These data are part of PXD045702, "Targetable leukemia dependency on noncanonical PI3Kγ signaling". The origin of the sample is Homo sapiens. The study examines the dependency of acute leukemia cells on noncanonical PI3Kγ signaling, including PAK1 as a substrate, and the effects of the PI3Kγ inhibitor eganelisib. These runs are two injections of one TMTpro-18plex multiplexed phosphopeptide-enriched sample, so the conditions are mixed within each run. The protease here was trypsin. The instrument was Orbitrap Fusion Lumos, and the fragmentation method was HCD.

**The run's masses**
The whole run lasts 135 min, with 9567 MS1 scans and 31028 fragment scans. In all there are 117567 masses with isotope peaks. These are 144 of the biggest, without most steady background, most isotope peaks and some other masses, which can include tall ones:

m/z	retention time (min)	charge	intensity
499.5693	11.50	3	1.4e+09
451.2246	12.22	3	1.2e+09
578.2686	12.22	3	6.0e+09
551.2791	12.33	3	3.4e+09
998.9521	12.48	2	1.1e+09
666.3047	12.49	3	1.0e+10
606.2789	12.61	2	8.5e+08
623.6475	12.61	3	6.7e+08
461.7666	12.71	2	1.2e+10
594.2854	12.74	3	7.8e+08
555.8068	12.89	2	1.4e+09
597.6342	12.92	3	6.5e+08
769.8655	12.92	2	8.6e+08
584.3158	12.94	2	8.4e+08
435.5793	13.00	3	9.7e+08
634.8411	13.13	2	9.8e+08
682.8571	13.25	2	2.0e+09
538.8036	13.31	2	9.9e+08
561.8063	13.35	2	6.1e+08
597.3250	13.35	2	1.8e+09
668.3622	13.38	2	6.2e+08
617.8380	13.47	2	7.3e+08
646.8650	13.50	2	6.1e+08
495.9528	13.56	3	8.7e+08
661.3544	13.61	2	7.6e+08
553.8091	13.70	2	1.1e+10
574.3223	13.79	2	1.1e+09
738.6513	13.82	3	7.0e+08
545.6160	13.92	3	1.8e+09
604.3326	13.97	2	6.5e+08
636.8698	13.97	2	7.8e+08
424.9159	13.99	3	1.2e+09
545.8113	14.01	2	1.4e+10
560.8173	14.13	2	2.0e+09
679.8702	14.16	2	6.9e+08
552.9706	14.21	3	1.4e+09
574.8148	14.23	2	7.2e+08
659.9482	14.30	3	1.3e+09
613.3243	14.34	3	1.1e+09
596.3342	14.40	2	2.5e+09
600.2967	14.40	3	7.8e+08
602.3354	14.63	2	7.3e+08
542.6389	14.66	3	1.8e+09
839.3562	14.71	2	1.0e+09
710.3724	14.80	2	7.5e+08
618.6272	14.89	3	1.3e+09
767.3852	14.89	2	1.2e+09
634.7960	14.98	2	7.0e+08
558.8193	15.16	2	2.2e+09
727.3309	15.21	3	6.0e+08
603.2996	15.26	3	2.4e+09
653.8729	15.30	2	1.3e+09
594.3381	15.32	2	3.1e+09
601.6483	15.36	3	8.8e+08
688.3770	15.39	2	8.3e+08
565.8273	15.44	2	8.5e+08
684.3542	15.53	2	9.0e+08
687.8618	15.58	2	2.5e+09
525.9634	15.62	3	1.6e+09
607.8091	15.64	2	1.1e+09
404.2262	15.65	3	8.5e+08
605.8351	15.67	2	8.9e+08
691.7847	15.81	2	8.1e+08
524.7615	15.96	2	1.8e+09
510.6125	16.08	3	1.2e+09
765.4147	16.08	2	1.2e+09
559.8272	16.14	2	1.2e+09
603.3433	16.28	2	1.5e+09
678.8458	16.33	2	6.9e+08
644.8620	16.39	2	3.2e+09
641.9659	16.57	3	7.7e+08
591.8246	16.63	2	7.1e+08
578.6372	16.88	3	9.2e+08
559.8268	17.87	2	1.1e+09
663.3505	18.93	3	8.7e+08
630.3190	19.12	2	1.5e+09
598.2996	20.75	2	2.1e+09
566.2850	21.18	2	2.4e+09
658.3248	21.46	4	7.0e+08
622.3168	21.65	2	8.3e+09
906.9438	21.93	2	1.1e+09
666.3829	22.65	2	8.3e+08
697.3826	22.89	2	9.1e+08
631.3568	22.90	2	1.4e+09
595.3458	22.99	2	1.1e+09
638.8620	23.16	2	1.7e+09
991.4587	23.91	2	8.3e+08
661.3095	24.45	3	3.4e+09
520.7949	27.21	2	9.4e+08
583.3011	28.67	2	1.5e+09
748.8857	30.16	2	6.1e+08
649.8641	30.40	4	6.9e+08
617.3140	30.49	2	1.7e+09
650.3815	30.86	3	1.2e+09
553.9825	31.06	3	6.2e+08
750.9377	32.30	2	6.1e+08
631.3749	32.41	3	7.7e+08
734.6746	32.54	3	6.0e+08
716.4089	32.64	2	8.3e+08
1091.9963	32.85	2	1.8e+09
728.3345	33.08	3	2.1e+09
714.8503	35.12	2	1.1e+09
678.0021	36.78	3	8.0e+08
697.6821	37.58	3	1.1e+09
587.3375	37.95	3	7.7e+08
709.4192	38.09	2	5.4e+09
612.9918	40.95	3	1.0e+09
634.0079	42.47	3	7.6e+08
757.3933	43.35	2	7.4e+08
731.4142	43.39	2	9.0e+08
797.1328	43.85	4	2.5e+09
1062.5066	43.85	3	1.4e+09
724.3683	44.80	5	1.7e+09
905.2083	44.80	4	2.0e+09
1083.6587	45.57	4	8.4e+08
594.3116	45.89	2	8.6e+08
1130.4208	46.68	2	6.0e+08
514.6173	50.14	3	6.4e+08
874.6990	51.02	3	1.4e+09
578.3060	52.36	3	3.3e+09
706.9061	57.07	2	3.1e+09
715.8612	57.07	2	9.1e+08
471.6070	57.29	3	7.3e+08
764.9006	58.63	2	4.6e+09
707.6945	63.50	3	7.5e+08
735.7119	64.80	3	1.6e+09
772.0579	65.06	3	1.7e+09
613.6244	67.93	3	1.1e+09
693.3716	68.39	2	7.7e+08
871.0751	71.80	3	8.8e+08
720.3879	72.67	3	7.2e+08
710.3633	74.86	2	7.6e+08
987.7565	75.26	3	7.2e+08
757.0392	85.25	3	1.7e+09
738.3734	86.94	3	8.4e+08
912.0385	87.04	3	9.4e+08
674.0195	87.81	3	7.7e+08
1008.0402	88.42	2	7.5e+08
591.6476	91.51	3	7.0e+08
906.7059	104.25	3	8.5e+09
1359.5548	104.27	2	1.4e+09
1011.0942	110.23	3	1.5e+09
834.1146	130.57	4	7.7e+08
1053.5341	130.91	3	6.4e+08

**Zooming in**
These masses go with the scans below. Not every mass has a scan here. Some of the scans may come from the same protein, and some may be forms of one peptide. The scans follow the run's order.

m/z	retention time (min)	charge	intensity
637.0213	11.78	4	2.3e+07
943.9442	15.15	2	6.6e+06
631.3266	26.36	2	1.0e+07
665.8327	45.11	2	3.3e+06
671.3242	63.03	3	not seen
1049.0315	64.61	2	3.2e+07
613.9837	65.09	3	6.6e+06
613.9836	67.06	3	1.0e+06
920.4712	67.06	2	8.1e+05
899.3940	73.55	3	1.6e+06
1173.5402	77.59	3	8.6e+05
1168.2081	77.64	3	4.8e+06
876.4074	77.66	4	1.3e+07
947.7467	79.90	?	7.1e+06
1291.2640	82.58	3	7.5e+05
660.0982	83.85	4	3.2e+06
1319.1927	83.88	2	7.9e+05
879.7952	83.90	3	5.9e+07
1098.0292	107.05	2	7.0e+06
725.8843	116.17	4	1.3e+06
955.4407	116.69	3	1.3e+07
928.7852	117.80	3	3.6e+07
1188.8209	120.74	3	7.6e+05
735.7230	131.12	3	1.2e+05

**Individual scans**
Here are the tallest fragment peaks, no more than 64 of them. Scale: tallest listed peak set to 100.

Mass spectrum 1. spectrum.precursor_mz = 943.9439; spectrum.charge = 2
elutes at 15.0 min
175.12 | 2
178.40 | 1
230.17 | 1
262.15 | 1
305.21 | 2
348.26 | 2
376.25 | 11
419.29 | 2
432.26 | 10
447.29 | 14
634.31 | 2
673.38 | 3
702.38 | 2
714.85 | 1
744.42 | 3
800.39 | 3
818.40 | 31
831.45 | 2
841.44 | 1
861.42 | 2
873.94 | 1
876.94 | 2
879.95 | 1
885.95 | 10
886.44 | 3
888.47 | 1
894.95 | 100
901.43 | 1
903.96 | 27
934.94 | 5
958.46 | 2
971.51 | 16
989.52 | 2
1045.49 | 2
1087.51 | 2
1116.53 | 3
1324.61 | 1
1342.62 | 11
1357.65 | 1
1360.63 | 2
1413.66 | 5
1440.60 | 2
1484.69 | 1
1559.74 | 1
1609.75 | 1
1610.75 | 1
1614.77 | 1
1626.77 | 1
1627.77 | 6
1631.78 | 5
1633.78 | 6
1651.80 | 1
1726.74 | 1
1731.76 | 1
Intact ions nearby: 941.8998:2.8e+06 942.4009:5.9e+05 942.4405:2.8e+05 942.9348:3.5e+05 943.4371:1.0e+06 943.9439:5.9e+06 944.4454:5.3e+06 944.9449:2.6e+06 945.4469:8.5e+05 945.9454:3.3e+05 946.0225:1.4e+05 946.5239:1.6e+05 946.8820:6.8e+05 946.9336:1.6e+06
Matches: {"[+304.2071]-AAPEASGT[+79.9663]PSSDAVSR": 0.80, "[+304.2071]-AAPEASGTPS[+79.9663]SDAVSR": 0.15}
Interpreted peaks for the first candidate:
175.12 | 2 y1
178.40 | 1 ?
230.17 | 1 ?
262.15 | 1 y2
305.21 | 2 cleaved tag
348.26 | 2 a1
376.25 | 11 b1
419.29 | 2 a2
432.26 | 10 y4
447.29 | 14 b2
634.31 | 2 y6
673.38 | 3 b4
702.38 | 2 ?
714.85 | 1 ?
744.42 | 3 b5
800.39 | 3 y8-18
818.40 | 31 y8
831.45 | 2 b6
841.44 | 1 ?
861.42 | 2 ?
873.94 | 1 ?
876.94 | 2 ?
879.95 | 1 ?
885.95 | 10 ?
886.44 | 3 ?
888.47 | 1 b7
894.95 | 100 prec-98^2
901.43 | 1 y9-98
903.96 | 27 ?
934.94 | 5 prec-18^2
958.46 | 2 y10-98
971.51 | 16 b8-98
989.52 | 2 ?
1045.49 | 2 y11-98
1087.51 | 2 ?
1116.53 | 3 y12-98
1324.61 | 1 ?
1342.62 | 11 y14-98
1357.65 | 1 b12-98
1360.63 | 2 ?
1413.66 | 5 y15-98
1440.60 | 2 y14
1484.69 | 1 ?
1559.74 | 1 ?
1609.75 | 1 ?
1610.75 | 1 ?
1614.77 | 1 ?
1626.77 | 1 ?
1627.77 | 6 ?
1631.78 | 5 ?
1633.78 | 6 ?
1651.80 | 1 ?
1726.74 | 1 ?
1731.76 | 1 ?

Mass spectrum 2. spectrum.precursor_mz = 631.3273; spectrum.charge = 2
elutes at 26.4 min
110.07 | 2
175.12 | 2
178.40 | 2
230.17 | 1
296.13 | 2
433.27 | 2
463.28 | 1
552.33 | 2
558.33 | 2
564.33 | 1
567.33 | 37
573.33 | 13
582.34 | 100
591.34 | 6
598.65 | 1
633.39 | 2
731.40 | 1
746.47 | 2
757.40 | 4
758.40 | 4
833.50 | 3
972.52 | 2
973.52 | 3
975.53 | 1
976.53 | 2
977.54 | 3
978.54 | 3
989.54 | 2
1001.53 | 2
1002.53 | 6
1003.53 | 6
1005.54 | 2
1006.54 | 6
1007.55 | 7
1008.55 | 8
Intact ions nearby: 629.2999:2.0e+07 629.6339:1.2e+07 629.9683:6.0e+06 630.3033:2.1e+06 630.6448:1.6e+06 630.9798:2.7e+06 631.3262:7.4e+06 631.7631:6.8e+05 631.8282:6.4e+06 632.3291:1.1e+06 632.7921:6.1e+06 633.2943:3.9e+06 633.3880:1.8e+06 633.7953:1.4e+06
Matches: {"[+304.2071]-QLSLSS[+79.9663]SR": 0.50, "[+304.2071]-QLSLSSS[+79.9663]R": 0.45}
Interpreted peaks for the first candidate:
110.07 | 2 ?
175.12 | 2 y1
178.40 | 2 ?
230.17 | 1 ?
296.13 | 2 ?
433.27 | 2 b1
463.28 | 1 ?
552.33 | 2 ?
558.33 | 2 ?
564.33 | 1 ?
567.33 | 37 ?
573.33 | 13 ?
582.34 | 100 prec-98^2
591.34 | 6 ?
598.65 | 1 ?
633.39 | 2 b3
731.40 | 1 y7-98
746.47 | 2 b4
757.40 | 4 ?
758.40 | 4 ?
833.50 | 3 b5
972.52 | 2 ?
973.52 | 3 ?
975.53 | 1 ?
976.53 | 2 ?
977.54 | 3 ?
978.54 | 3 ?
989.54 | 2 ?
1001.53 | 2 ?
1002.53 | 6 ?
1003.53 | 6 ?
1005.54 | 2 ?
1006.54 | 6 ?
1007.55 | 7 ?
1008.55 | 8 ?

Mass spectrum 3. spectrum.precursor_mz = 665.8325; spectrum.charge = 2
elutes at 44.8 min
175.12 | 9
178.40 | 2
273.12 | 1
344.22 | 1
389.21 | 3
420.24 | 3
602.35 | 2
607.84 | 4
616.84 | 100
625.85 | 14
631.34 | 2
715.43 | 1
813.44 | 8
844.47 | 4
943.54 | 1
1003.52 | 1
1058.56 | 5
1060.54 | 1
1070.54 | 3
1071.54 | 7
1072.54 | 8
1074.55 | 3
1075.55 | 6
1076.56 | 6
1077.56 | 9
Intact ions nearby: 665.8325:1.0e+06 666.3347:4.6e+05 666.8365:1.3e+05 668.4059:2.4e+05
Matches: {"[+304.2071]-DLS[+79.9663]LEVDR": 0.99}
Interpreted peaks:
175.12 | 9 y1
178.40 | 2 ?
273.12 | 1 y2-17
344.22 | 1 ?
389.21 | 3 y3
420.24 | 3 b1
602.35 | 2 b3-98
607.84 | 4 ?
616.84 | 100 prec-98^2
625.85 | 14 ?
631.34 | 2 y5
715.43 | 1 b4-98
813.44 | 8 y7-98
844.47 | 4 b5-98
943.54 | 1 b6-98
1003.52 | 1 ?
1058.56 | 5 b7-98
1060.54 | 1 ?
1070.54 | 3 ?
1071.54 | 7 ?
1072.54 | 8 ?
1074.55 | 3 ?
1075.55 | 6 ?
1076.56 | 6 ?
1077.56 | 9 ?

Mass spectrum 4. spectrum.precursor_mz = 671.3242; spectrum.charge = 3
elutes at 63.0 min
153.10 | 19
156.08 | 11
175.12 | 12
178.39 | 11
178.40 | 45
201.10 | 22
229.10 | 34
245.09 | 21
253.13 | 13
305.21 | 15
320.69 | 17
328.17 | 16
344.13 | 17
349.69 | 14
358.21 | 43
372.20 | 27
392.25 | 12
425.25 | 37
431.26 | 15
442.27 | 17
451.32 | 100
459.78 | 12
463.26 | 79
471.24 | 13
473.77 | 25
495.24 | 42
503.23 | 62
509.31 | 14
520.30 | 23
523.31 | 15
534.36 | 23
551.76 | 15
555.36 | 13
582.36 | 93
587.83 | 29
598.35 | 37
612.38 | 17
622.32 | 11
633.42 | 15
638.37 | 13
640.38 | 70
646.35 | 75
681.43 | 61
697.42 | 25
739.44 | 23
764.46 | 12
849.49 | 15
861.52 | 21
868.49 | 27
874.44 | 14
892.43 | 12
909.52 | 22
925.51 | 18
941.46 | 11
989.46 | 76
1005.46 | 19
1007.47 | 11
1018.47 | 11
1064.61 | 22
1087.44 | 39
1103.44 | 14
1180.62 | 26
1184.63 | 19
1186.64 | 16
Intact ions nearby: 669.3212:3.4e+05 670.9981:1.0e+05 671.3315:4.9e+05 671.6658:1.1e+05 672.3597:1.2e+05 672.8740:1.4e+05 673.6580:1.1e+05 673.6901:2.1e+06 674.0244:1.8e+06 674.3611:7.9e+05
Matches: {"[+304.2071]-SQGS[+79.9663]PMDPM[+15.9949]VMK[+304.2071]": 0.70, "[+304.2071]-SQGS[+79.9663]PMDPMVM[+15.9949]K[+304.2071]": 0.30}
Interpreted peaks for the first candidate:
153.10 | 19 ?
156.08 | 11 ?
175.12 | 12 ?
178.39 | 11 ?
178.40 | 45 ?
201.10 | 22 ?
229.10 | 34 ?
245.09 | 21 ?
253.13 | 13 ?
305.21 | 15 cleaved tag
320.69 | 17 ?
328.17 | 16 ?
344.13 | 17 internal PMD
349.69 | 14 ?
358.21 | 43 ?
372.20 | 27 ?
392.25 | 12 b1
425.25 | 37 ?
431.26 | 15 y5-64^2
442.27 | 17 ?
451.32 | 100 y1
459.78 | 12 ?
463.26 | 79 y5^2
471.24 | 13 ?
473.77 | 25 ?
495.24 | 42 ?
503.23 | 62 ?
509.31 | 14 ?
520.30 | 23 b2
523.31 | 15 ?
534.36 | 23 ?
551.76 | 15 ?
555.36 | 13 ?
582.36 | 93 y2
587.83 | 29 ?
598.35 | 37 ?
612.38 | 17 ?
622.32 | 11 ?
633.42 | 15 ?
638.37 | 13 ?
640.38 | 70 ?
646.35 | 75 b4-98
681.43 | 61 y3
697.42 | 25 ?
739.44 | 23 ?
764.46 | 12 y4-64
849.49 | 15 ?
861.52 | 21 y5-64
868.49 | 27 ?
874.44 | 14 b6-98
892.43 | 12 ?
909.52 | 22 ?
925.51 | 18 y5
941.46 | 11 ?
989.46 | 76 b7-98
1005.46 | 19 ?
1007.47 | 11 ?
1018.47 | 11 ?
1064.61 | 22 ?
1087.44 | 39 b7
1103.44 | 14 ?
1180.62 | 26 ?
1184.63 | 19 ?
1186.64 | 16 ?

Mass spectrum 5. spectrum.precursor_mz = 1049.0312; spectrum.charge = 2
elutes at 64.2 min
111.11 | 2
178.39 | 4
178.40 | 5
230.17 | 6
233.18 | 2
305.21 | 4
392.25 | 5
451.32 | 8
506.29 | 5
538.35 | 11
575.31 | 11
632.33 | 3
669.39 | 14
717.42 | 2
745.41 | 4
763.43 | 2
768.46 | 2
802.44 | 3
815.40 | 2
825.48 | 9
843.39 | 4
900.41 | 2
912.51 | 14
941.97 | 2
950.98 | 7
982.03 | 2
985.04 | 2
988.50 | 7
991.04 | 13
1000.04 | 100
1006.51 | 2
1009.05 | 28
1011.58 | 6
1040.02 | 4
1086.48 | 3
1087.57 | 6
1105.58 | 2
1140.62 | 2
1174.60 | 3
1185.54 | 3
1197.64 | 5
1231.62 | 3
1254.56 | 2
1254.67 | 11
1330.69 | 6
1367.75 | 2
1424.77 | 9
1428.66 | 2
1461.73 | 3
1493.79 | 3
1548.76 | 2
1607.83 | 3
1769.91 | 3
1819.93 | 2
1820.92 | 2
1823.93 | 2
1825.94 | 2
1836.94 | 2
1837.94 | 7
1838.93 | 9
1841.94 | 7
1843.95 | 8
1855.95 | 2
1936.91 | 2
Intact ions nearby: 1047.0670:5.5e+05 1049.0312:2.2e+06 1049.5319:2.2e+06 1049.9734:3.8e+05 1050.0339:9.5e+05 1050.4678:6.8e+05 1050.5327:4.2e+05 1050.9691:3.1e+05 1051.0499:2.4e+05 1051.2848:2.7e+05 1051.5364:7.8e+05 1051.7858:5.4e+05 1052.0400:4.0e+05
Matches: {"[+304.2071]-SNS[+79.9663]GLGGEVSGVMSK[+304.2071]": 0.99}
Interpreted peaks:
111.11 | 2 ?
178.39 | 4 ?
178.40 | 5 ?
230.17 | 6 ?
233.18 | 2 ?
305.21 | 4 cleaved tag
392.25 | 5 b1
451.32 | 8 y1
506.29 | 5 b2
538.35 | 11 y2
575.31 | 11 b3-98
632.33 | 3 b4-98
669.39 | 14 y3
717.42 | 2 ?
745.41 | 4 b5-98
763.43 | 2 ?
768.46 | 2 y4
802.44 | 3 b6-98
815.40 | 2 a5
825.48 | 9 y5
843.39 | 4 b5
900.41 | 2 b6
912.51 | 14 y6
941.97 | 2 ?
950.98 | 7 ?
982.03 | 2 ?
985.04 | 2 ?
988.50 | 7 b8-98
991.04 | 13 ?
1000.04 | 100 prec-98^2
1006.51 | 2 ?
1009.05 | 28 ?
1011.58 | 6 y7
1040.02 | 4 prec-18^2
1086.48 | 3 b8
1087.57 | 6 b9-98
1105.58 | 2 ?
1140.62 | 2 y8
1174.60 | 3 b10-98
1185.54 | 3 b9
1197.64 | 5 y9
1231.62 | 3 b11-98
1254.56 | 2 b10-18
1254.67 | 11 y10
1330.69 | 6 b12-98
1367.75 | 2 y11
1424.77 | 9 y12
1428.66 | 2 b12
1461.73 | 3 b13-98
1493.79 | 3 y13-98
1548.76 | 2 b14-98
1607.83 | 3 y14-98
1769.91 | 3 ?
1819.93 | 2 ?
1820.92 | 2 ?
1823.93 | 2 ?
1825.94 | 2 ?
1836.94 | 2 ?
1837.94 | 7 ?
1838.93 | 9 ?
1841.94 | 7 ?
1843.95 | 8 ?
1855.95 | 2 ?
1936.91 | 2 ?

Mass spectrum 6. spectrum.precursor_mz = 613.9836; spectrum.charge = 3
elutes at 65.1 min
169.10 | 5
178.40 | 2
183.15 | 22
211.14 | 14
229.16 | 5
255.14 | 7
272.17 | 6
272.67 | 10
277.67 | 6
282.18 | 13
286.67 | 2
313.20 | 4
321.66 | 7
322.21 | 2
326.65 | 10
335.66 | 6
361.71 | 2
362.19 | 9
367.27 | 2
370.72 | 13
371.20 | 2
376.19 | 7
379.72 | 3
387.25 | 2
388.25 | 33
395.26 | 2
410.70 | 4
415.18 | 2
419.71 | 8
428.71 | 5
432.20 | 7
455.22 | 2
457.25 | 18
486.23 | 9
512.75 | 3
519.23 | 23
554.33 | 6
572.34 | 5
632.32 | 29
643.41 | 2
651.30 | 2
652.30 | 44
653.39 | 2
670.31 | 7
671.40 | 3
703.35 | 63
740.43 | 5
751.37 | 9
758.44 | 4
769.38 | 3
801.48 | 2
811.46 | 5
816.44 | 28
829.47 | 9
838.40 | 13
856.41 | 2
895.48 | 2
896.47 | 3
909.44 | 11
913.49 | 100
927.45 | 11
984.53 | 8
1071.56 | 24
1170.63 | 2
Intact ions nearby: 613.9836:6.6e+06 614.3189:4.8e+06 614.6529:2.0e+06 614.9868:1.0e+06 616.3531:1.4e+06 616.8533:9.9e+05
Matches: {"[+304.2071]-T[+79.9663]PSVSAPLALSC[+57.0215]PR": 0.99}
Interpreted peaks:
169.10 | 5 internal AP
178.40 | 2 ?
183.15 | 22 internal PL-28
211.14 | 14 internal PL
229.16 | 5 ?
255.14 | 7 y2-17
272.17 | 6 y2
272.67 | 10 ?
277.67 | 6 ?
282.18 | 13 internal APL
286.67 | 2 ?
313.20 | 4 ?
321.66 | 7 ?
322.21 | 2 ?
326.65 | 10 ?
335.66 | 6 ?
361.71 | 2 ?
362.19 | 9 ?
367.27 | 2 ?
370.72 | 13 ?
371.20 | 2 ?
376.19 | 7 ?
379.72 | 3 ?
387.25 | 2 ?
388.25 | 33 ?
395.26 | 2 internal PLAL
410.70 | 4 ?
415.18 | 2 y3-17
419.71 | 8 ?
428.71 | 5 ?
432.20 | 7 y3
455.22 | 2 ?
457.25 | 18 y8^2
486.23 | 9 b1
512.75 | 3 ?
519.23 | 23 y4
554.33 | 6 ?
572.34 | 5 b3-98
632.32 | 29 y5
643.41 | 2 ?
651.30 | 2 ?
652.30 | 44 b3-18
653.39 | 2 ?
670.31 | 7 b3
671.40 | 3 b4-98
703.35 | 63 y6
740.43 | 5 ?
751.37 | 9 b4-18
758.44 | 4 b5-98
769.38 | 3 b4
801.48 | 2 ?
811.46 | 5 ?
816.44 | 28 y7
829.47 | 9 b6-98
838.40 | 13 b5-18
856.41 | 2 b5
895.48 | 2 y8-18
896.47 | 3 y8-17
909.44 | 11 b6-18
913.49 | 100 y8
927.45 | 11 b6
984.53 | 8 y9
1071.56 | 24 y10
1170.63 | 2 y11

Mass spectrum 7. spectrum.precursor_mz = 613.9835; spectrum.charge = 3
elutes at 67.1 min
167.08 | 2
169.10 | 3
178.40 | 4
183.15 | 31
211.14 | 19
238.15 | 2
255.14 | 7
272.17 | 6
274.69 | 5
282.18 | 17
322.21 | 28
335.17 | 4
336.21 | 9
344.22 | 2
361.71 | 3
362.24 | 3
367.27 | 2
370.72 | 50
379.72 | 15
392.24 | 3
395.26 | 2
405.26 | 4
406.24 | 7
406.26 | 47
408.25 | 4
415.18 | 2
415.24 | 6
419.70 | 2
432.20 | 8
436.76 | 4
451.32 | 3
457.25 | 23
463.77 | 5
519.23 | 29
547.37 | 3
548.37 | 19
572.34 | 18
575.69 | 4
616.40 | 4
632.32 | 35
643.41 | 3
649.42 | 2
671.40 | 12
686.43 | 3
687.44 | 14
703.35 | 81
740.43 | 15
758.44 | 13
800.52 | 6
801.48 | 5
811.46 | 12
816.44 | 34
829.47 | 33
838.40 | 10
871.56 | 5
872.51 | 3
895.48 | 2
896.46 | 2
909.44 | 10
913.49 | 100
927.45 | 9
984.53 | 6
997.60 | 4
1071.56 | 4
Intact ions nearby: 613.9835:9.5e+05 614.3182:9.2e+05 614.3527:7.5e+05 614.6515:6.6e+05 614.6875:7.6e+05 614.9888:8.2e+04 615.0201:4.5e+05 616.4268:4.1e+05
Same precursor as scan 6, but 2 min later. A modification may sit on another residue here, which would move the fragments between the two sites. The peaks in common include that scan's y4, y5, y6, y7, y8, y8^2, y9 and y10.
Matches: {"[+304.2071]-TPS[+79.9663]VSAPLALSC[+57.0215]PR": 0.98}
Interpreted peaks:
167.08 | 2 ?
169.10 | 3 internal AP
178.40 | 4 ?
183.15 | 31 internal PL-28
211.14 | 19 internal PL
238.15 | 2 ?
255.14 | 7 y2-17
272.17 | 6 y2
274.69 | 5 ?
282.18 | 17 internal APL
322.21 | 28 ?
335.17 | 4 ?
336.21 | 9 ?
344.22 | 2 ?
361.71 | 3 ?
362.24 | 3 ?
367.27 | 2 ?
370.72 | 50 ?
379.72 | 15 ?
392.24 | 3 ?
395.26 | 2 internal PLAL
405.26 | 4 ?
406.24 | 7 ?
406.26 | 47 b1
408.25 | 4 ?
415.18 | 2 y3-17
415.24 | 6 ?
419.70 | 2 ?
432.20 | 8 y3
436.76 | 4 ?
451.32 | 3 ?
457.25 | 23 y8^2
463.77 | 5 ?
519.23 | 29 y4
547.37 | 3 ?
548.37 | 19 ?
572.34 | 18 b3-98
575.69 | 4 ?
616.40 | 4 ?
632.32 | 35 y5
643.41 | 3 ?
649.42 | 2 ?
671.40 | 12 b4-98
686.43 | 3 ?
687.44 | 14 ?
703.35 | 81 y6
740.43 | 15 ?
758.44 | 13 b5-98
800.52 | 6 ?
801.48 | 5 ?
811.46 | 12 ?
816.44 | 34 y7
829.47 | 33 b6-98
838.40 | 10 b5-18
871.56 | 5 ?
872.51 | 3 ?
895.48 | 2 y8-18
896.46 | 2 y8-17
909.44 | 10 b6-18
913.49 | 100 y8
927.45 | 9 b6
984.53 | 6 y9
997.60 | 4 ?
1071.56 | 4 y10

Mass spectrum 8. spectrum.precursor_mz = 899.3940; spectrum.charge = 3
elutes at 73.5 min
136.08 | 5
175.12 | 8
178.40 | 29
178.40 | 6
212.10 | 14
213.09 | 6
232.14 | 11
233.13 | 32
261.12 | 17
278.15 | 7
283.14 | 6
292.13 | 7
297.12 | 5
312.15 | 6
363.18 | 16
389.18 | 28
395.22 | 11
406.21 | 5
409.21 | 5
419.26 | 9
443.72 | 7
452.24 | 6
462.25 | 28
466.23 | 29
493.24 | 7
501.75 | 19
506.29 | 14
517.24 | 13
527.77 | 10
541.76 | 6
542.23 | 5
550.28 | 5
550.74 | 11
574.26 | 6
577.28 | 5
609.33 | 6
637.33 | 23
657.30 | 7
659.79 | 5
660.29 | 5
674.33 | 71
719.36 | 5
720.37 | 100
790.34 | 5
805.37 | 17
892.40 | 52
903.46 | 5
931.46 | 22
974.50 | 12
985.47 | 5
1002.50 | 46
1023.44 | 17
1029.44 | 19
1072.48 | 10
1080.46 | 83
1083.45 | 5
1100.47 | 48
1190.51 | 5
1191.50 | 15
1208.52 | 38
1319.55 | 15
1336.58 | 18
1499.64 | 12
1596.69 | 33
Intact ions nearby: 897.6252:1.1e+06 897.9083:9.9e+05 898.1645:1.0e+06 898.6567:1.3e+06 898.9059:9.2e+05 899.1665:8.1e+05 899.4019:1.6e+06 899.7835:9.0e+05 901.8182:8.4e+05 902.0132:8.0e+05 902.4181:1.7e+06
Matches: {"[+304.2071]-NSMT[+79.9663]PNAPYQQGMSMPDVMGR": 0.99}
Interpreted peaks:
136.08 | 5 immonium Y
175.12 | 8 y1
178.40 | 29 ?
178.40 | 6 ?
212.10 | 14 internal PN
213.09 | 6 internal PD
232.14 | 11 y2
233.13 | 32 internal PY-28
261.12 | 17 internal PY
278.15 | 7 ?
283.14 | 6 internal PNA
292.13 | 7 internal YQ
297.12 | 5 ?
312.15 | 6 internal PDV
363.18 | 16 y3
389.18 | 28 internal PYQ
395.22 | 11 ?
406.21 | 5 ?
409.21 | 5 ?
419.26 | 9 b1
443.72 | 7 ?
452.24 | 6 ?
462.25 | 28 y4
466.23 | 29 ?
493.24 | 7 ?
501.75 | 19 ?
506.29 | 14 b2
517.24 | 13 internal PYQQ
527.77 | 10 ?
541.76 | 6 ?
542.23 | 5 ?
550.28 | 5 ?
550.74 | 11 ?
574.26 | 6 internal PYQQG
577.28 | 5 y5
609.33 | 6 a3
637.33 | 23 b3
657.30 | 7 y6-17
659.79 | 5 y12-18^2
660.29 | 5 y12-17^2
674.33 | 71 y6
719.36 | 5 ?
720.37 | 100 b4-98
790.34 | 5 y14-17^2
805.37 | 17 y7
892.40 | 52 y8
903.46 | 5 ?
931.46 | 22 b6-98
974.50 | 12 ?
985.47 | 5 ?
1002.50 | 46 b7-98
1023.44 | 17 y9
1029.44 | 19 b6
1072.48 | 10 a7
1080.46 | 83 y10
1083.45 | 5 b7-17
1100.47 | 48 b7
1190.51 | 5 y11-18
1191.50 | 15 y11-17
1208.52 | 38 y11
1319.55 | 15 y12-17
1336.58 | 18 y12
1499.64 | 12 y13
1596.69 | 33 y14

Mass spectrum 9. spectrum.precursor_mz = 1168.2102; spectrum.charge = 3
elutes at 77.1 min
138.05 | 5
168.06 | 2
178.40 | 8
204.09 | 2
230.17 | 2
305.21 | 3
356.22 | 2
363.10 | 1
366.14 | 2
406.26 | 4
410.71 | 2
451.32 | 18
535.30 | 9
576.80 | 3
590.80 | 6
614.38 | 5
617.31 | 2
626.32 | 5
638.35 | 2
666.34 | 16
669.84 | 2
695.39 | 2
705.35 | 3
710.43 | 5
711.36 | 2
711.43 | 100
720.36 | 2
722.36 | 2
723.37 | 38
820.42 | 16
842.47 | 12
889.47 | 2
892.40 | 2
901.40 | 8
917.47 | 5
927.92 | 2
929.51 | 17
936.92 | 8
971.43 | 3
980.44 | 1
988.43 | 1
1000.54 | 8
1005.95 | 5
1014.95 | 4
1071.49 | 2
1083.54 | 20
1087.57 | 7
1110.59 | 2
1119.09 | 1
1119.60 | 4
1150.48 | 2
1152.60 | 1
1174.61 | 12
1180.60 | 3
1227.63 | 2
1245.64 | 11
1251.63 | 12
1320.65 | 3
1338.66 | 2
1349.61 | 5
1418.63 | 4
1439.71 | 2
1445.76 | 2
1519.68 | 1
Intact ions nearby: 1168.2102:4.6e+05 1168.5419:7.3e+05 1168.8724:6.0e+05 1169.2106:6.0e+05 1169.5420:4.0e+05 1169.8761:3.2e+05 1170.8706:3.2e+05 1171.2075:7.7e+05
Matches: {"[+304.2071]-TEMGPPPS[+79.9663]PASTC[+57.0215]SDASSIASSASMPYK[+304.2071]": 0.99}
Interpreted peaks:
138.05 | 5 ?
168.06 | 2 ?
178.40 | 8 ?
204.09 | 2 ?
230.17 | 2 ?
305.21 | 3 cleaved tag
356.22 | 2 y3^2
363.10 | 1 internal C[+57.0215]SD
366.14 | 2 ?
406.26 | 4 b1
410.71 | 2 ?
451.32 | 18 y1
535.30 | 9 b2
576.80 | 3 ?
590.80 | 6 ?
614.38 | 5 y2
617.31 | 2 ?
626.32 | 5 ?
638.35 | 2 a3
666.34 | 16 b3
669.84 | 2 ?
695.39 | 2 ?
705.35 | 3 b4-18
710.43 | 5 ?
711.36 | 2 ?
711.43 | 100 y3
720.36 | 2 ?
722.36 | 2 ?
723.37 | 38 b4
820.42 | 16 b5
842.47 | 12 y4
889.47 | 2 a6
892.40 | 2 ?
901.40 | 8 ?
917.47 | 5 b6
927.92 | 2 ?
929.51 | 17 y5
936.92 | 8 ?
971.43 | 3 ?
980.44 | 1 ?
988.43 | 1 ?
1000.54 | 8 y6
1005.95 | 5 ?
1014.95 | 4 ?
1071.49 | 2 ?
1083.54 | 20 b8-98
1087.57 | 7 y7
1110.59 | 2 ?
1119.09 | 1 ?
1119.60 | 4 ?
1150.48 | 2 ?
1152.60 | 1 ?
1174.61 | 12 y8
1180.60 | 3 b9-98
1227.63 | 2 y9-18
1245.64 | 11 y9
1251.63 | 12 b10-98
1320.65 | 3 ?
1338.66 | 2 b11-98
1349.61 | 5 b10
1418.63 | 4 b11-18
1439.71 | 2 b12-98
1445.76 | 2 y11
1519.68 | 1 b12-18

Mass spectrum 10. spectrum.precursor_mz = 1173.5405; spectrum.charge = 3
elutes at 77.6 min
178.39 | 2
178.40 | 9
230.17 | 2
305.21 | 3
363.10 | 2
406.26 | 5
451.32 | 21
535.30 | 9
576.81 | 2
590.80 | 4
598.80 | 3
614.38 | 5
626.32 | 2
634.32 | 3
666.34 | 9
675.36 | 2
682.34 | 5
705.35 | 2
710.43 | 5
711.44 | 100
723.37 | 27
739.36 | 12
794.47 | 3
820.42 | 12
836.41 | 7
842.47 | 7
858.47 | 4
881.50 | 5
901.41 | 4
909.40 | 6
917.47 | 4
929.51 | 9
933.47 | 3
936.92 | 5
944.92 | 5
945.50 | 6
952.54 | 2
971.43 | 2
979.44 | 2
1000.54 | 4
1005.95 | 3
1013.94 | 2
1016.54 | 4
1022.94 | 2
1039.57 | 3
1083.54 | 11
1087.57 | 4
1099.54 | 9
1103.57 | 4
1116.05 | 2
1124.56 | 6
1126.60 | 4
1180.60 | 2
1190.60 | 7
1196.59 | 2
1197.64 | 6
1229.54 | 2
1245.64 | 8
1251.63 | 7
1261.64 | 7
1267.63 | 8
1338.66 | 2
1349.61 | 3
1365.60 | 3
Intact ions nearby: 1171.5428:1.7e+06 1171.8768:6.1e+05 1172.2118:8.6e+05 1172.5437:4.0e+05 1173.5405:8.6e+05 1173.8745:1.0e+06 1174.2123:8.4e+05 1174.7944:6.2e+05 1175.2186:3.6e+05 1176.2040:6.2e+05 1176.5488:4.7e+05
Against scan 9, this peptide measures about 15.99 Da heavier. The peaks in common include that scan's b3, b4, b5, b6, b10, y1, y2 and y3. Shifted by that mass: that scan's y4 to 858.47, y5 to 945.50, y6 to 1016.54, y7 to 1103.57, y8 to 1190.60.
Matches: {"[+304.2071]-TEMGPPPS[+79.9663]PASTC[+57.0215]SDASSIASSASM[+15.9949]PYK[+304.2071]": 0.99}
Interpreted peaks:
178.39 | 2 ?
178.40 | 9 ?
230.17 | 2 ?
305.21 | 3 cleaved tag
363.10 | 2 internal C[+57.0215]SD
406.26 | 5 b1
451.32 | 21 y1
535.30 | 9 b2
576.81 | 2 ?
590.80 | 4 ?
598.80 | 3 ?
614.38 | 5 y2
626.32 | 2 ?
634.32 | 3 ?
666.34 | 9 b3
675.36 | 2 ?
682.34 | 5 ?
705.35 | 2 b4-18
710.43 | 5 ?
711.44 | 100 y3
723.37 | 27 b4
739.36 | 12 ?
794.47 | 3 y4-64
820.42 | 12 b5
836.41 | 7 ?
842.47 | 7 ?
858.47 | 4 y4
881.50 | 5 y5-64
901.41 | 4 ?
909.40 | 6 ?
917.47 | 4 b6
929.51 | 9 ?
933.47 | 3 ?
936.92 | 5 ?
944.92 | 5 ?
945.50 | 6 y5
952.54 | 2 y6-64
971.43 | 2 ?
979.44 | 2 ?
1000.54 | 4 ?
1005.95 | 3 ?
1013.94 | 2 ?
1016.54 | 4 y6
1022.94 | 2 ?
1039.57 | 3 y7-64
1083.54 | 11 b8-98
1087.57 | 4 ?
1099.54 | 9 ?
1103.57 | 4 y7
1116.05 | 2 ?
1124.56 | 6 ?
1126.60 | 4 y8-64
1180.60 | 2 b9-98
1190.60 | 7 y8
1196.59 | 2 ?
1197.64 | 6 y9-64
1229.54 | 2 ?
1245.64 | 8 ?
1251.63 | 7 b10-98
1261.64 | 7 y9
1267.63 | 8 ?
1338.66 | 2 b11-98
1349.61 | 3 b10
1365.60 | 3 ?

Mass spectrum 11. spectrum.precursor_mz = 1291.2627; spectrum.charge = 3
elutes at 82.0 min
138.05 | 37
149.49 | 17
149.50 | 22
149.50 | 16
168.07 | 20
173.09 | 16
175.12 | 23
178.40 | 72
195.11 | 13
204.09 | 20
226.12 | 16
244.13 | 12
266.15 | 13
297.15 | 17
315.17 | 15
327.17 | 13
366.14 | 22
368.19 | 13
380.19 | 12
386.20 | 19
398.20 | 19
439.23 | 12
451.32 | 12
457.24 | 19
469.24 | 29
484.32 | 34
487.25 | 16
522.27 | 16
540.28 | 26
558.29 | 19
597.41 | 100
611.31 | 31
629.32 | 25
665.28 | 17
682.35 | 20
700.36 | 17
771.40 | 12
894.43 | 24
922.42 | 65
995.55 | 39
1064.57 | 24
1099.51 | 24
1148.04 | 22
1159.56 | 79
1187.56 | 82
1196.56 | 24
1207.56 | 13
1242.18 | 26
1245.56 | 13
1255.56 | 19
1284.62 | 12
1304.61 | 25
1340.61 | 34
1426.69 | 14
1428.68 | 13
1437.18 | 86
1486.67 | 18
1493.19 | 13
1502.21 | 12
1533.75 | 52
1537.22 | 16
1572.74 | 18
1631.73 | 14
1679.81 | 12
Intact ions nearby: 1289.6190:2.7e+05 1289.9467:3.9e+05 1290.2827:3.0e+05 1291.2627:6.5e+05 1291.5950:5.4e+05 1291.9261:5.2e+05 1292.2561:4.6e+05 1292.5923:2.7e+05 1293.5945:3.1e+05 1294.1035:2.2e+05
Matches: unknown

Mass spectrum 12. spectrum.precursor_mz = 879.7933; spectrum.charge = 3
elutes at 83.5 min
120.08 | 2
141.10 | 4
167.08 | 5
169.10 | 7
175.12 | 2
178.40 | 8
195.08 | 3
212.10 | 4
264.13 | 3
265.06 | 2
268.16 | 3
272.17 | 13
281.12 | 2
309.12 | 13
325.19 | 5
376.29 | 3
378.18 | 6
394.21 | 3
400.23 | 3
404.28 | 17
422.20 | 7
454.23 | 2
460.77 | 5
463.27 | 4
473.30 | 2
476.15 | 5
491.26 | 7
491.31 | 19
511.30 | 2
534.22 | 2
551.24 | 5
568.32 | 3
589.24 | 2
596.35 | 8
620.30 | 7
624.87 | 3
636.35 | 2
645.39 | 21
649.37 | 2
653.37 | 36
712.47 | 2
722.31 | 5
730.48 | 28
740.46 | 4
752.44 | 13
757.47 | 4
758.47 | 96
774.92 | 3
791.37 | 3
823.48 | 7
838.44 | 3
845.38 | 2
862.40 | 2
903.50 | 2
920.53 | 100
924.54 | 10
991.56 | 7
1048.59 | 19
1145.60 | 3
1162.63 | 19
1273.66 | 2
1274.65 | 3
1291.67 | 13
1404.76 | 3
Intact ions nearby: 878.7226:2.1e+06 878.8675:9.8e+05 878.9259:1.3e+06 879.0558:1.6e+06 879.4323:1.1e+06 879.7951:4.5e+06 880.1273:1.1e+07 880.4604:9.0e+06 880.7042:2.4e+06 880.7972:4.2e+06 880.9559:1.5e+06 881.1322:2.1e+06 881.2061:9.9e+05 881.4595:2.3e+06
Matches: {"[+304.2071]-VSPGLPS[+79.9663]PNLENGAPAVGPVQPR": 0.99}
Interpreted peaks:
120.08 | 2 ?
141.10 | 4 internal AP-28
167.08 | 5 ?
169.10 | 7 internal AP
175.12 | 2 y1
178.40 | 8 ?
195.08 | 3 ?
212.10 | 4 internal PN
264.13 | 3 ?
265.06 | 2 internal PS[+79.9663]
268.16 | 3 internal PGL
272.17 | 13 y2
281.12 | 2 ?
309.12 | 13 ?
325.19 | 5 internal PNL
376.29 | 3 a1
378.18 | 6 ?
394.21 | 3 ?
400.23 | 3 y3
404.28 | 17 b1
422.20 | 7 ?
454.23 | 2 internal PNLE
460.77 | 5 y9^2
463.27 | 4 ?
473.30 | 2 b2-18
476.15 | 5 internal PS[+79.9663]PN
491.26 | 7 ?
491.31 | 19 b2
511.30 | 2 ?
534.22 | 2 ?
551.24 | 5 ?
568.32 | 3 ?
589.24 | 2 internal PS[+79.9663]PNL
596.35 | 8 y5
620.30 | 7 ?
624.87 | 3 ?
636.35 | 2 y6-17
645.39 | 21 b4
649.37 | 2 ?
653.37 | 36 y6
712.47 | 2 ?
722.31 | 5 ?
730.48 | 28 a5
740.46 | 4 b5-18
752.44 | 13 y7
757.47 | 4 ?
758.47 | 96 b5
774.92 | 3 ?
791.37 | 3 ?
823.48 | 7 y8
838.44 | 3 ?
845.38 | 2 ?
862.40 | 2 ?
903.50 | 2 y9-17
920.53 | 100 y9
924.54 | 10 b7-98
991.56 | 7 y10
1048.59 | 19 y11
1145.60 | 3 y12-17
1162.63 | 19 y12
1273.66 | 2 y13-18
1274.65 | 3 y13-17
1291.67 | 13 y13
1404.76 | 3 y14

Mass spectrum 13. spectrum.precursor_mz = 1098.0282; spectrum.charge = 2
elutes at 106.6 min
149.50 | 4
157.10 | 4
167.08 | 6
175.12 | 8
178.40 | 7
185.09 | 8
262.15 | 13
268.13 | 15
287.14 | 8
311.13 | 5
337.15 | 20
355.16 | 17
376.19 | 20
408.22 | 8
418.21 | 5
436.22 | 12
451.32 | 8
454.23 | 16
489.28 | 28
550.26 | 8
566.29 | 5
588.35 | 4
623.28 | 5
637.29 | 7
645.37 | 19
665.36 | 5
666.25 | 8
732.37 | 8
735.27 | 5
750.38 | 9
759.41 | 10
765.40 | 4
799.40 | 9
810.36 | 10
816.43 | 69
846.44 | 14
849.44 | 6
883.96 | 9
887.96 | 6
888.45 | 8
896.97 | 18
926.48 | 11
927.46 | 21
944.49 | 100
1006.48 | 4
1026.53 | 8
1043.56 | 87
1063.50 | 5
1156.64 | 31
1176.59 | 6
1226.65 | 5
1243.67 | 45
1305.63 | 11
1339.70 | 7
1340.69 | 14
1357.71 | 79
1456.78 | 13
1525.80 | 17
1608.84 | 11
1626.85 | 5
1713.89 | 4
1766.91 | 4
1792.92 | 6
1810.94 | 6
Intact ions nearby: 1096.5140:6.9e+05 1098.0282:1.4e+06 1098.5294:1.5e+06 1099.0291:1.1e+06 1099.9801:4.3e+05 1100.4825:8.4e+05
Matches: {"[+42.0106]-MLPSTS[+79.9663]VNSLVQGNGVLNSR": 0.70, "[+42.0106]-MLPS[+79.9663]TSVNSLVQGNGVLNSR": 0.15, "[+42.0106]-MLPST[+79.9663]SVNSLVQGNGVLNSR": 0.10}
Interpreted peaks for the first candidate:
149.50 | 4 ?
157.10 | 4 internal GV
167.08 | 6 internal PS-18
175.12 | 8 y1
178.40 | 7 ?
185.09 | 8 internal PS
262.15 | 13 y2
268.13 | 15 ?
287.14 | 8 b2
311.13 | 5 ?
337.15 | 20 ?
355.16 | 17 ?
376.19 | 20 y3
408.22 | 8 ?
418.21 | 5 ?
436.22 | 12 ?
451.32 | 8 ?
454.23 | 16 ?
489.28 | 28 y4
550.26 | 8 ?
566.29 | 5 ?
588.35 | 4 y5
623.28 | 5 ?
637.29 | 7 ?
645.37 | 19 y6
665.36 | 5 ?
666.25 | 8 internal PSTS[+79.9663]VN
732.37 | 8 ?
735.27 | 5 ?
750.38 | 9 ?
759.41 | 10 y7
765.40 | 4 ?
799.40 | 9 y8-17
810.36 | 10 ?
816.43 | 69 y8
846.44 | 14 ?
849.44 | 6 ?
883.96 | 9 ?
887.96 | 6 ?
888.45 | 8 ?
896.97 | 18 ?
926.48 | 11 y9-18
927.46 | 21 y9-17
944.49 | 100 y9
1006.48 | 4 ?
1026.53 | 8 y10-17
1043.56 | 87 y10
1063.50 | 5 ?
1156.64 | 31 y11
1176.59 | 6 ?
1226.65 | 5 y12-17
1243.67 | 45 y12
1305.63 | 11 ?
1339.70 | 7 y13-18
1340.69 | 14 y13-17
1357.71 | 79 y13
1456.78 | 13 y14
1525.80 | 17 y15-98
1608.84 | 11 ?
1626.85 | 5 y16-98
1713.89 | 4 y17-98
1766.91 | 4 ?
1792.92 | 6 ?
1810.94 | 6 y18-98

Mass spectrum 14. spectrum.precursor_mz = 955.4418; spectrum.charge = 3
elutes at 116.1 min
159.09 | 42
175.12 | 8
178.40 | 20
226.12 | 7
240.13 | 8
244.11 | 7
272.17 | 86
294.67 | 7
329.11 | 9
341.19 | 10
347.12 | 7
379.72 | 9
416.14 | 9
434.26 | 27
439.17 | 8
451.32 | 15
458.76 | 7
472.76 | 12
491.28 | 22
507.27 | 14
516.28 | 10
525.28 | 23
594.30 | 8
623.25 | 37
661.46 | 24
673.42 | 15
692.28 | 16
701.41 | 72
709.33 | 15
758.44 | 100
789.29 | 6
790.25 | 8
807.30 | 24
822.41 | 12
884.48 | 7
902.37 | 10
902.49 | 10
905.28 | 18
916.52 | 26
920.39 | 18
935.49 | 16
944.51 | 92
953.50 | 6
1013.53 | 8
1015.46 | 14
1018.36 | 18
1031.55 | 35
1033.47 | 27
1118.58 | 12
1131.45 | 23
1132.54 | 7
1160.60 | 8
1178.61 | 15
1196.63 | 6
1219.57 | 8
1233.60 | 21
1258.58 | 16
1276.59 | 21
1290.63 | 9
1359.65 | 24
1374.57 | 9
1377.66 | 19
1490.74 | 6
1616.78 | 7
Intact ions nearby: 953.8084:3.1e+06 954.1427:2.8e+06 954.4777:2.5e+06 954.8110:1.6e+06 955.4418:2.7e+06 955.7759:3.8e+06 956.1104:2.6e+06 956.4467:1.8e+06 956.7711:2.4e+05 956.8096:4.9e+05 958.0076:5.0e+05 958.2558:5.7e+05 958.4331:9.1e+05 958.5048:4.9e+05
Matches: {"[+304.2071]-EGPLGWSSDGSLGSVLLDS[+79.9663]PSS[+79.9663]PR": 0.99}
Interpreted peaks:
159.09 | 42 immonium W
175.12 | 8 y1
178.40 | 20 ?
226.12 | 7 ?
240.13 | 8 ?
244.11 | 7 internal GW
272.17 | 86 y2
294.67 | 7 ?
329.11 | 9 ?
341.19 | 10 y3-98
347.12 | 7 internal SSDG
379.72 | 9 ?
416.14 | 9 ?
434.26 | 27 b1
439.17 | 8 y3
451.32 | 15 ?
458.76 | 7 ?
472.76 | 12 ?
491.28 | 22 b2
507.27 | 14 ?
516.28 | 10 ?
525.28 | 23 y5-98
594.30 | 8 ?
623.25 | 37 y5
661.46 | 24 ?
673.42 | 15 a4
692.28 | 16 y6-98
701.41 | 72 b4
709.33 | 15 ?
758.44 | 100 b5
789.29 | 6 ?
790.25 | 8 y6
807.30 | 24 y7-98
822.41 | 12 ?
884.48 | 7 ?
902.37 | 10 ?
902.49 | 10 ?
905.28 | 18 y7
916.52 | 26 a6
920.39 | 18 y8-98
935.49 | 16 ?
944.51 | 92 b6
953.50 | 6 ?
1013.53 | 8 b7-18
1015.46 | 14 ?
1018.36 | 18 y8
1031.55 | 35 b7
1033.47 | 27 y9-98
1118.58 | 12 b8
1131.45 | 23 y9
1132.54 | 7 y10-98
1160.60 | 8 ?
1178.61 | 15 ?
1196.63 | 6 ?
1219.57 | 8 y11-98
1233.60 | 21 b9
1258.58 | 16 ?
1276.59 | 21 y12-98
1290.63 | 9 b10
1359.65 | 24 b11-18
1374.57 | 9 y12
1377.66 | 19 b11
1490.74 | 6 b12
1616.78 | 7 b14-18

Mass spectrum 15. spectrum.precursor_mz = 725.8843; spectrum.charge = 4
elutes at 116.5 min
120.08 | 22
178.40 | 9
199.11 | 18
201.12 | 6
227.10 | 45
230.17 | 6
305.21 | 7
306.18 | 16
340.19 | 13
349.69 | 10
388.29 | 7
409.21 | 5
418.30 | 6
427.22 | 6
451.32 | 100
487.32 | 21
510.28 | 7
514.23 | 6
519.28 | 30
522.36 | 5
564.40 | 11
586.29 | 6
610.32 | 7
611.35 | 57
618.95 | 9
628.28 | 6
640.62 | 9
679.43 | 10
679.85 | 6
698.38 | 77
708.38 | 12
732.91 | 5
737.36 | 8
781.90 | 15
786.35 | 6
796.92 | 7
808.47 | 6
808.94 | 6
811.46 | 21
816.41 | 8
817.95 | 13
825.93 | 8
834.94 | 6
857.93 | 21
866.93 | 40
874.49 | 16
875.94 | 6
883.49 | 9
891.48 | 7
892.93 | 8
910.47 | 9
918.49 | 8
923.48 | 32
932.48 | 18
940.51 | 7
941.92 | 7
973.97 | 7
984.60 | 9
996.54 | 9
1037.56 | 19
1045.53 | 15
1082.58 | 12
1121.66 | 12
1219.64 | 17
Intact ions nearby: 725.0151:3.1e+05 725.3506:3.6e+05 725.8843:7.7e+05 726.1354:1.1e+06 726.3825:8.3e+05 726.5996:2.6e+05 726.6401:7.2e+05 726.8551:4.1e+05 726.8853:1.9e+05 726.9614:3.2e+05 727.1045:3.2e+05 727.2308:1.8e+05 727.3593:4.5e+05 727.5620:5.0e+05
Matches: {"[+304.2071]-LS[+79.9663]PTSLVHPVM[+15.9949]STLPELSC[+57.0215]K[+304.2071]": 0.90, "[+304.2071]-LSPTS[+79.9663]LVHPVM[+15.9949]STLPELSC[+57.0215]K[+304.2071]": 0.05}
Interpreted peaks for the first candidate:
120.08 | 22 ?
178.40 | 9 ?
199.11 | 18 internal PT
201.12 | 6 internal SL
227.10 | 45 internal PE
230.17 | 6 ?
305.21 | 7 cleaved tag
306.18 | 16 y2^2
340.19 | 13 internal LPE
349.69 | 10 y3^2
388.29 | 7 ?
409.21 | 5 ?
418.30 | 6 b1
427.22 | 6 internal PELS
451.32 | 100 y1
487.32 | 21 b2-98
510.28 | 7 y6-18^2
514.23 | 6 ?
519.28 | 30 y6^2
522.36 | 5 ?
564.40 | 11 ?
586.29 | 6 ?
610.32 | 7 b8^2
611.35 | 57 y2
618.95 | 9 ?
628.28 | 6 ?
640.62 | 9 ?
679.43 | 10 ?
679.85 | 6 ?
698.38 | 77 y3
708.38 | 12 b10^2
732.91 | 5 b11-98^2
737.36 | 8 ?
781.90 | 15 b11^2
786.35 | 6 ?
796.92 | 7 ?
808.47 | 6 ?
808.94 | 6 ?
811.46 | 21 y4
816.41 | 8 b12-18^2
817.95 | 13 ?
825.93 | 8 ?
834.94 | 6 ?
857.93 | 21 ?
866.93 | 40 b13-18^2
874.49 | 16 ?
875.94 | 6 b13^2
883.49 | 9 b14-98^2
891.48 | 7 ?
892.93 | 8 ?
910.47 | 9 ?
918.49 | 8 ?
923.48 | 32 y5-17
932.48 | 18 b14^2
940.51 | 7 y5
941.92 | 7 ?
973.97 | 7 ?
984.60 | 9 b7-98
996.54 | 9 b16-98^2
1037.56 | 19 y6
1045.53 | 15 b16^2
1082.58 | 12 b7
1121.66 | 12 b8-98
1219.64 | 17 b8

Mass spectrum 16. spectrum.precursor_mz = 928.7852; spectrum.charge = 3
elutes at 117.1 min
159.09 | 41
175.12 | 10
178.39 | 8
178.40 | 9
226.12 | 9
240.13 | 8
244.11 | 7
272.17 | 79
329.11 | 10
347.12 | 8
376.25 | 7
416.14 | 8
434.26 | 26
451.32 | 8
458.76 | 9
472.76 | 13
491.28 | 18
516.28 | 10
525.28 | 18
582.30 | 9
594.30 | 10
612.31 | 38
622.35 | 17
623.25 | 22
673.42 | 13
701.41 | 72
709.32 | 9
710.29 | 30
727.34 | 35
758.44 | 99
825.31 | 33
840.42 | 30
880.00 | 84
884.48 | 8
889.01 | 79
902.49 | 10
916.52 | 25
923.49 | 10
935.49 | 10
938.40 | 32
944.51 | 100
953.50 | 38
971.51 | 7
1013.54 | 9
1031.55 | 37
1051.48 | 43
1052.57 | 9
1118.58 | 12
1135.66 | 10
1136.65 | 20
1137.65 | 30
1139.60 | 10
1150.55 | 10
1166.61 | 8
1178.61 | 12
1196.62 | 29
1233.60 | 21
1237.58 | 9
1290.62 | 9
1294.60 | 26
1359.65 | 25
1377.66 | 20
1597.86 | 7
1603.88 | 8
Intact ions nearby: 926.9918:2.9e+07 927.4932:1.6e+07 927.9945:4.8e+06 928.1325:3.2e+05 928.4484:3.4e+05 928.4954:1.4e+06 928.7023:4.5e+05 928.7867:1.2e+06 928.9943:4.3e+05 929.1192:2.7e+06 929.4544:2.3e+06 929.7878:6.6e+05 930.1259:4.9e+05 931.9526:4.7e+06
Against scan 14, this peptide measures about 79.97 Da lighter. The peaks in common include scan 14's b7, b8, b9, b10, b11, y1, y2 and y5. Moved by the same mass: scan 14's y6 to 710.29, y7 to 825.31, y8 to 938.40, y9 to 1051.48, y12 to 1294.60.
Matches: {"[+304.2071]-EGPLGWSSDGSLGSVLLDSPSS[+79.9663]PR": 0.90, "[+304.2071]-EGPLGWSSDGSLGSVLLDSPS[+79.9663]SPR": 0.10}
Interpreted peaks for the first candidate:
159.09 | 41 immonium W
175.12 | 10 y1
178.39 | 8 ?
178.40 | 9 ?
226.12 | 9 ?
240.13 | 8 ?
244.11 | 7 internal GW
272.17 | 79 y2
329.11 | 10 ?
347.12 | 8 internal SSDG
376.25 | 7 ?
416.14 | 8 ?
434.26 | 26 b1
451.32 | 8 ?
458.76 | 9 ?
472.76 | 13 ?
491.28 | 18 b2
516.28 | 10 ?
525.28 | 18 y5-98
582.30 | 9 ?
594.30 | 10 ?
612.31 | 38 y6-98
622.35 | 17 ?
623.25 | 22 y5
673.42 | 13 a4
701.41 | 72 b4
709.32 | 9 ?
710.29 | 30 y6
727.34 | 35 y7-98
758.44 | 99 b5
825.31 | 33 y7
840.42 | 30 y8-98
880.00 | 84 ?
884.48 | 8 ?
889.01 | 79 ?
902.49 | 10 ?
916.52 | 25 a6
923.49 | 10 ?
935.49 | 10 ?
938.40 | 32 y8
944.51 | 100 b6
953.50 | 38 y9-98
971.51 | 7 ?
1013.54 | 9 b7-18
1031.55 | 37 b7
1051.48 | 43 y9
1052.57 | 9 y10-98
1118.58 | 12 b8
1135.66 | 10 ?
1136.65 | 20 ?
1137.65 | 30 ?
1139.60 | 10 y11-98
1150.55 | 10 y10
1166.61 | 8 ?
1178.61 | 12 ?
1196.62 | 29 y12-98
1233.60 | 21 b9
1237.58 | 9 y11
1290.62 | 9 b10
1294.60 | 26 y12
1359.65 | 25 b11-18
1377.66 | 20 b11
1597.86 | 7 ?
1603.88 | 8 ?

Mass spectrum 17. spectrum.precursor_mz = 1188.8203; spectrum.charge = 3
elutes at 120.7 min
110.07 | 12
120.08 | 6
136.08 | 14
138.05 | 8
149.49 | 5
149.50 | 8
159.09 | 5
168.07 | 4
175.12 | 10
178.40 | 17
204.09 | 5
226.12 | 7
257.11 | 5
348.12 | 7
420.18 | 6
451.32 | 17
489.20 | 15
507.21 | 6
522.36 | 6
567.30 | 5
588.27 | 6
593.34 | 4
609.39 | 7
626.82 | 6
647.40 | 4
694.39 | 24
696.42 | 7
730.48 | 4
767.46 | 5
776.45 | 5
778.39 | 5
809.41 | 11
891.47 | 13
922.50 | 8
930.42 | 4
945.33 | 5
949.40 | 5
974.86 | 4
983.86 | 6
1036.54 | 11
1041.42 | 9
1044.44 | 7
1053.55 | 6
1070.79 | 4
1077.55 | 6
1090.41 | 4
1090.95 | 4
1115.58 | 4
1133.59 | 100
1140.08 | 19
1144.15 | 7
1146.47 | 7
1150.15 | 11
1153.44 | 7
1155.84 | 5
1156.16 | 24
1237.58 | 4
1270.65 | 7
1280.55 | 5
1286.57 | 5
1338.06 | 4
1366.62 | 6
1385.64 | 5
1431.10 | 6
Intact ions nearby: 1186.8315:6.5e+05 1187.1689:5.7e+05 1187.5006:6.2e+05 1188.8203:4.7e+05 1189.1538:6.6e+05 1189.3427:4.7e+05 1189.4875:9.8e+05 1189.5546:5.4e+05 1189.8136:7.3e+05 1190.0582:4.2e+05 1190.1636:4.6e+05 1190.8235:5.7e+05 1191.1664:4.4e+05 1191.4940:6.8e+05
Matches: not identified

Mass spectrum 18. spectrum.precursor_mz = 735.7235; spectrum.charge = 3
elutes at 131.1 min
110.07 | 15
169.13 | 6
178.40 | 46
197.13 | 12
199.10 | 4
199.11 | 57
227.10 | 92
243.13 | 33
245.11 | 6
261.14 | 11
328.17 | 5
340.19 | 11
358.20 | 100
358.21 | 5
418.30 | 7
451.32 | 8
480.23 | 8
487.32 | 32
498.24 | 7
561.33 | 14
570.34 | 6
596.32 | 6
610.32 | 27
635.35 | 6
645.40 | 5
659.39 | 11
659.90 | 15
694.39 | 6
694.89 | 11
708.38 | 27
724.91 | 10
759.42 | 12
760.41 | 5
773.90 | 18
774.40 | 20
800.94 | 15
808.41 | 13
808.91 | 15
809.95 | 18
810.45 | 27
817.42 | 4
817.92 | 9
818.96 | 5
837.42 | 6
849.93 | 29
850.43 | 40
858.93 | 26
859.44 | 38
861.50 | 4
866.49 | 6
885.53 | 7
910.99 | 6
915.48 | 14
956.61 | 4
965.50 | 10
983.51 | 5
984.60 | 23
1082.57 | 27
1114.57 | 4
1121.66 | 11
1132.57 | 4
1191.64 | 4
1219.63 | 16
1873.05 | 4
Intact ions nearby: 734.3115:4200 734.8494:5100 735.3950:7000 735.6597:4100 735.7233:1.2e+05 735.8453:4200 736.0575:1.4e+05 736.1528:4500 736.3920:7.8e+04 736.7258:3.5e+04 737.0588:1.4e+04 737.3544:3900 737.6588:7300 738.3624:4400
Against scan 15, the neutral mass is about 695.36 Da lighter. The peaks in common include scan 15's b1, b7, b8, b8^2 and b10^2.
Matches: {"[+304.2071]-LS[+79.9663]PTSLVHPVMSTLPEL": 0.90, "[+304.2071]-LSPT[+79.9663]SLVHPVMSTLPEL": 0.05}
Interpreted peaks for the first candidate:
110.07 | 15 immonium H
169.13 | 6 internal PV-28
178.40 | 46 ?
197.13 | 12 internal PV
199.10 | 4 ?
199.11 | 57 internal PT
227.10 | 92 internal PE
243.13 | 33 y2-18
245.11 | 6 ?
261.14 | 11 y2
328.17 | 5 internal PVM
340.19 | 11 y3-18
358.20 | 100 y3
358.21 | 5 ?
418.30 | 7 b1
451.32 | 8 ?
480.23 | 8 ?
487.32 | 32 b2-98
498.24 | 7 ?
561.33 | 14 b8-98^2
570.34 | 6 ?
596.32 | 6 ?
610.32 | 27 b8^2
635.35 | 6 internal PTSLVH
645.40 | 5 ?
659.39 | 11 b10-98^2
659.90 | 15 b10-98^2 13C
694.39 | 6 ?
694.89 | 11 ?
708.38 | 27 b10^2
724.91 | 10 b11-98^2
759.42 | 12 ?
760.41 | 5 ?
773.90 | 18 b11^2
774.40 | 20 b11^2 13C
800.94 | 15 ?
808.41 | 13 b12-18^2
808.91 | 15 b12-18^2 13C
809.95 | 18 ?
810.45 | 27 ?
817.42 | 4 b12^2
817.92 | 9 ?
818.96 | 5 b13-98^2
837.42 | 6 ?
849.93 | 29 ?
850.43 | 40 ?
858.93 | 26 b13-18^2
859.44 | 38 b13-18^2 13C
861.50 | 4 ?
866.49 | 6 ?
885.53 | 7 b6-98
910.99 | 6 ?
915.48 | 14 b14-18^2
956.61 | 4 ?
965.50 | 10 b6-18
983.51 | 5 b6
984.60 | 23 b7-98
1082.57 | 27 b7
1114.57 | 4 ?
1121.66 | 11 b8-98
1132.57 | 4 ?
1191.64 | 4 a8
1219.63 | 16 b8
1873.05 | 4 ?

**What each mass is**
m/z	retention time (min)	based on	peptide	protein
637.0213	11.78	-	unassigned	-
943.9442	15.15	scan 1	[+304.2071]-AAPEASGT[+79.9663]PSSDAVSR (site uncertain)	CORO1A
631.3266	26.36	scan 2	[+304.2071]-QLSLSS[+79.9663]SR (site uncertain)	LIMD1
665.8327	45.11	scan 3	[+304.2071]-DLS[+79.9663]LEVDR	UBR5
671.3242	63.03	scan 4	[+304.2071]-SQGS[+79.9663]PMDPM[+15.9949]VMK[+304.2071] (site uncertain)	ARID1B
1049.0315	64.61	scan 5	[+304.2071]-SNS[+79.9663]GLGGEVSGVMSK[+304.2071]	LIMD1
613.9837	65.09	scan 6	[+304.2071]-T[+79.9663]PSVSAPLALSC[+57.0215]PR	LIMD1
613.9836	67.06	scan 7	[+304.2071]-TPS[+79.9663]VSAPLALSC[+57.0215]PR	LIMD1
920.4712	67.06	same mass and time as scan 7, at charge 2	[+304.2071]-TPS[+79.9663]VSAPLALSC[+57.0215]PR	LIMD1
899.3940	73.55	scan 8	[+304.2071]-NSMT[+79.9663]PNAPYQQGMSMPDVMGR	ARID1B
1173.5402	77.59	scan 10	[+304.2071]-TEMGPPPS[+79.9663]PASTC[+57.0215]SDASSIASSASM[+15.9949]PYK[+304.2071]	UBR5
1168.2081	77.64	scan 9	[+304.2071]-TEMGPPPS[+79.9663]PASTC[+57.0215]SDASSIASSASMPYK[+304.2071]	UBR5
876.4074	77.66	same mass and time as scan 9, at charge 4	[+304.2071]-TEMGPPPS[+79.9663]PASTC[+57.0215]SDASSIASSASMPYK[+304.2071]	UBR5
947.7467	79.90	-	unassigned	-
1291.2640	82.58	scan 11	unassigned	-
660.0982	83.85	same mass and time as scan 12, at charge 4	[+304.2071]-VSPGLPS[+79.9663]PNLENGAPAVGPVQPR	LIMD1
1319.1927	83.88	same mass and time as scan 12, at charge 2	[+304.2071]-VSPGLPS[+79.9663]PNLENGAPAVGPVQPR	LIMD1
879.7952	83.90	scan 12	[+304.2071]-VSPGLPS[+79.9663]PNLENGAPAVGPVQPR	LIMD1
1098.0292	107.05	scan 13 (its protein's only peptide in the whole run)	[+42.0106]-MLPSTS[+79.9663]VNSLVQGNGVLNSR (site uncertain)	UNC50 (rests on one peptide)
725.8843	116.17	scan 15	[+304.2071]-LS[+79.9663]PTSLVHPVM[+15.9949]STLPELSC[+57.0215]K[+304.2071] (site uncertain)	LIMD1
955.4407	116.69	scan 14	[+304.2071]-EGPLGWSSDGSLGSVLLDS[+79.9663]PSS[+79.9663]PR	LIMD1
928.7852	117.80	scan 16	[+304.2071]-EGPLGWSSDGSLGSVLLDSPSS[+79.9663]PR (site uncertain)	LIMD1
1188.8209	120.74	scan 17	unassigned	-
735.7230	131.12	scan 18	[+304.2071]-LS[+79.9663]PTSLVHPVMSTLPEL (site uncertain)	LIMD1

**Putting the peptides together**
- Scans 2, 5, 6, 7, 12, 14, 15, 16 and 18: 7 peptides of LIM domain-containing protein 1 (LIMD1, Q9UGP4). These scans cover residues 231-238, 271-307, 314-328 and 383-426 of its 676 residues.
- Scans 3, 9 and 10: 2 peptides of E3 ubiquitin-protein ligase UBR5 (UBR5, O95071). These scans cover residues 605-632 and 2239-2246 of its 2799 residues.
- Scans 4 and 8: 2 peptides of AT-rich interactive domain-containing protein 1B (ARID1B, Q8NFD5). These scans cover residues 596-607 and 1322-1342 of its 2319 residues.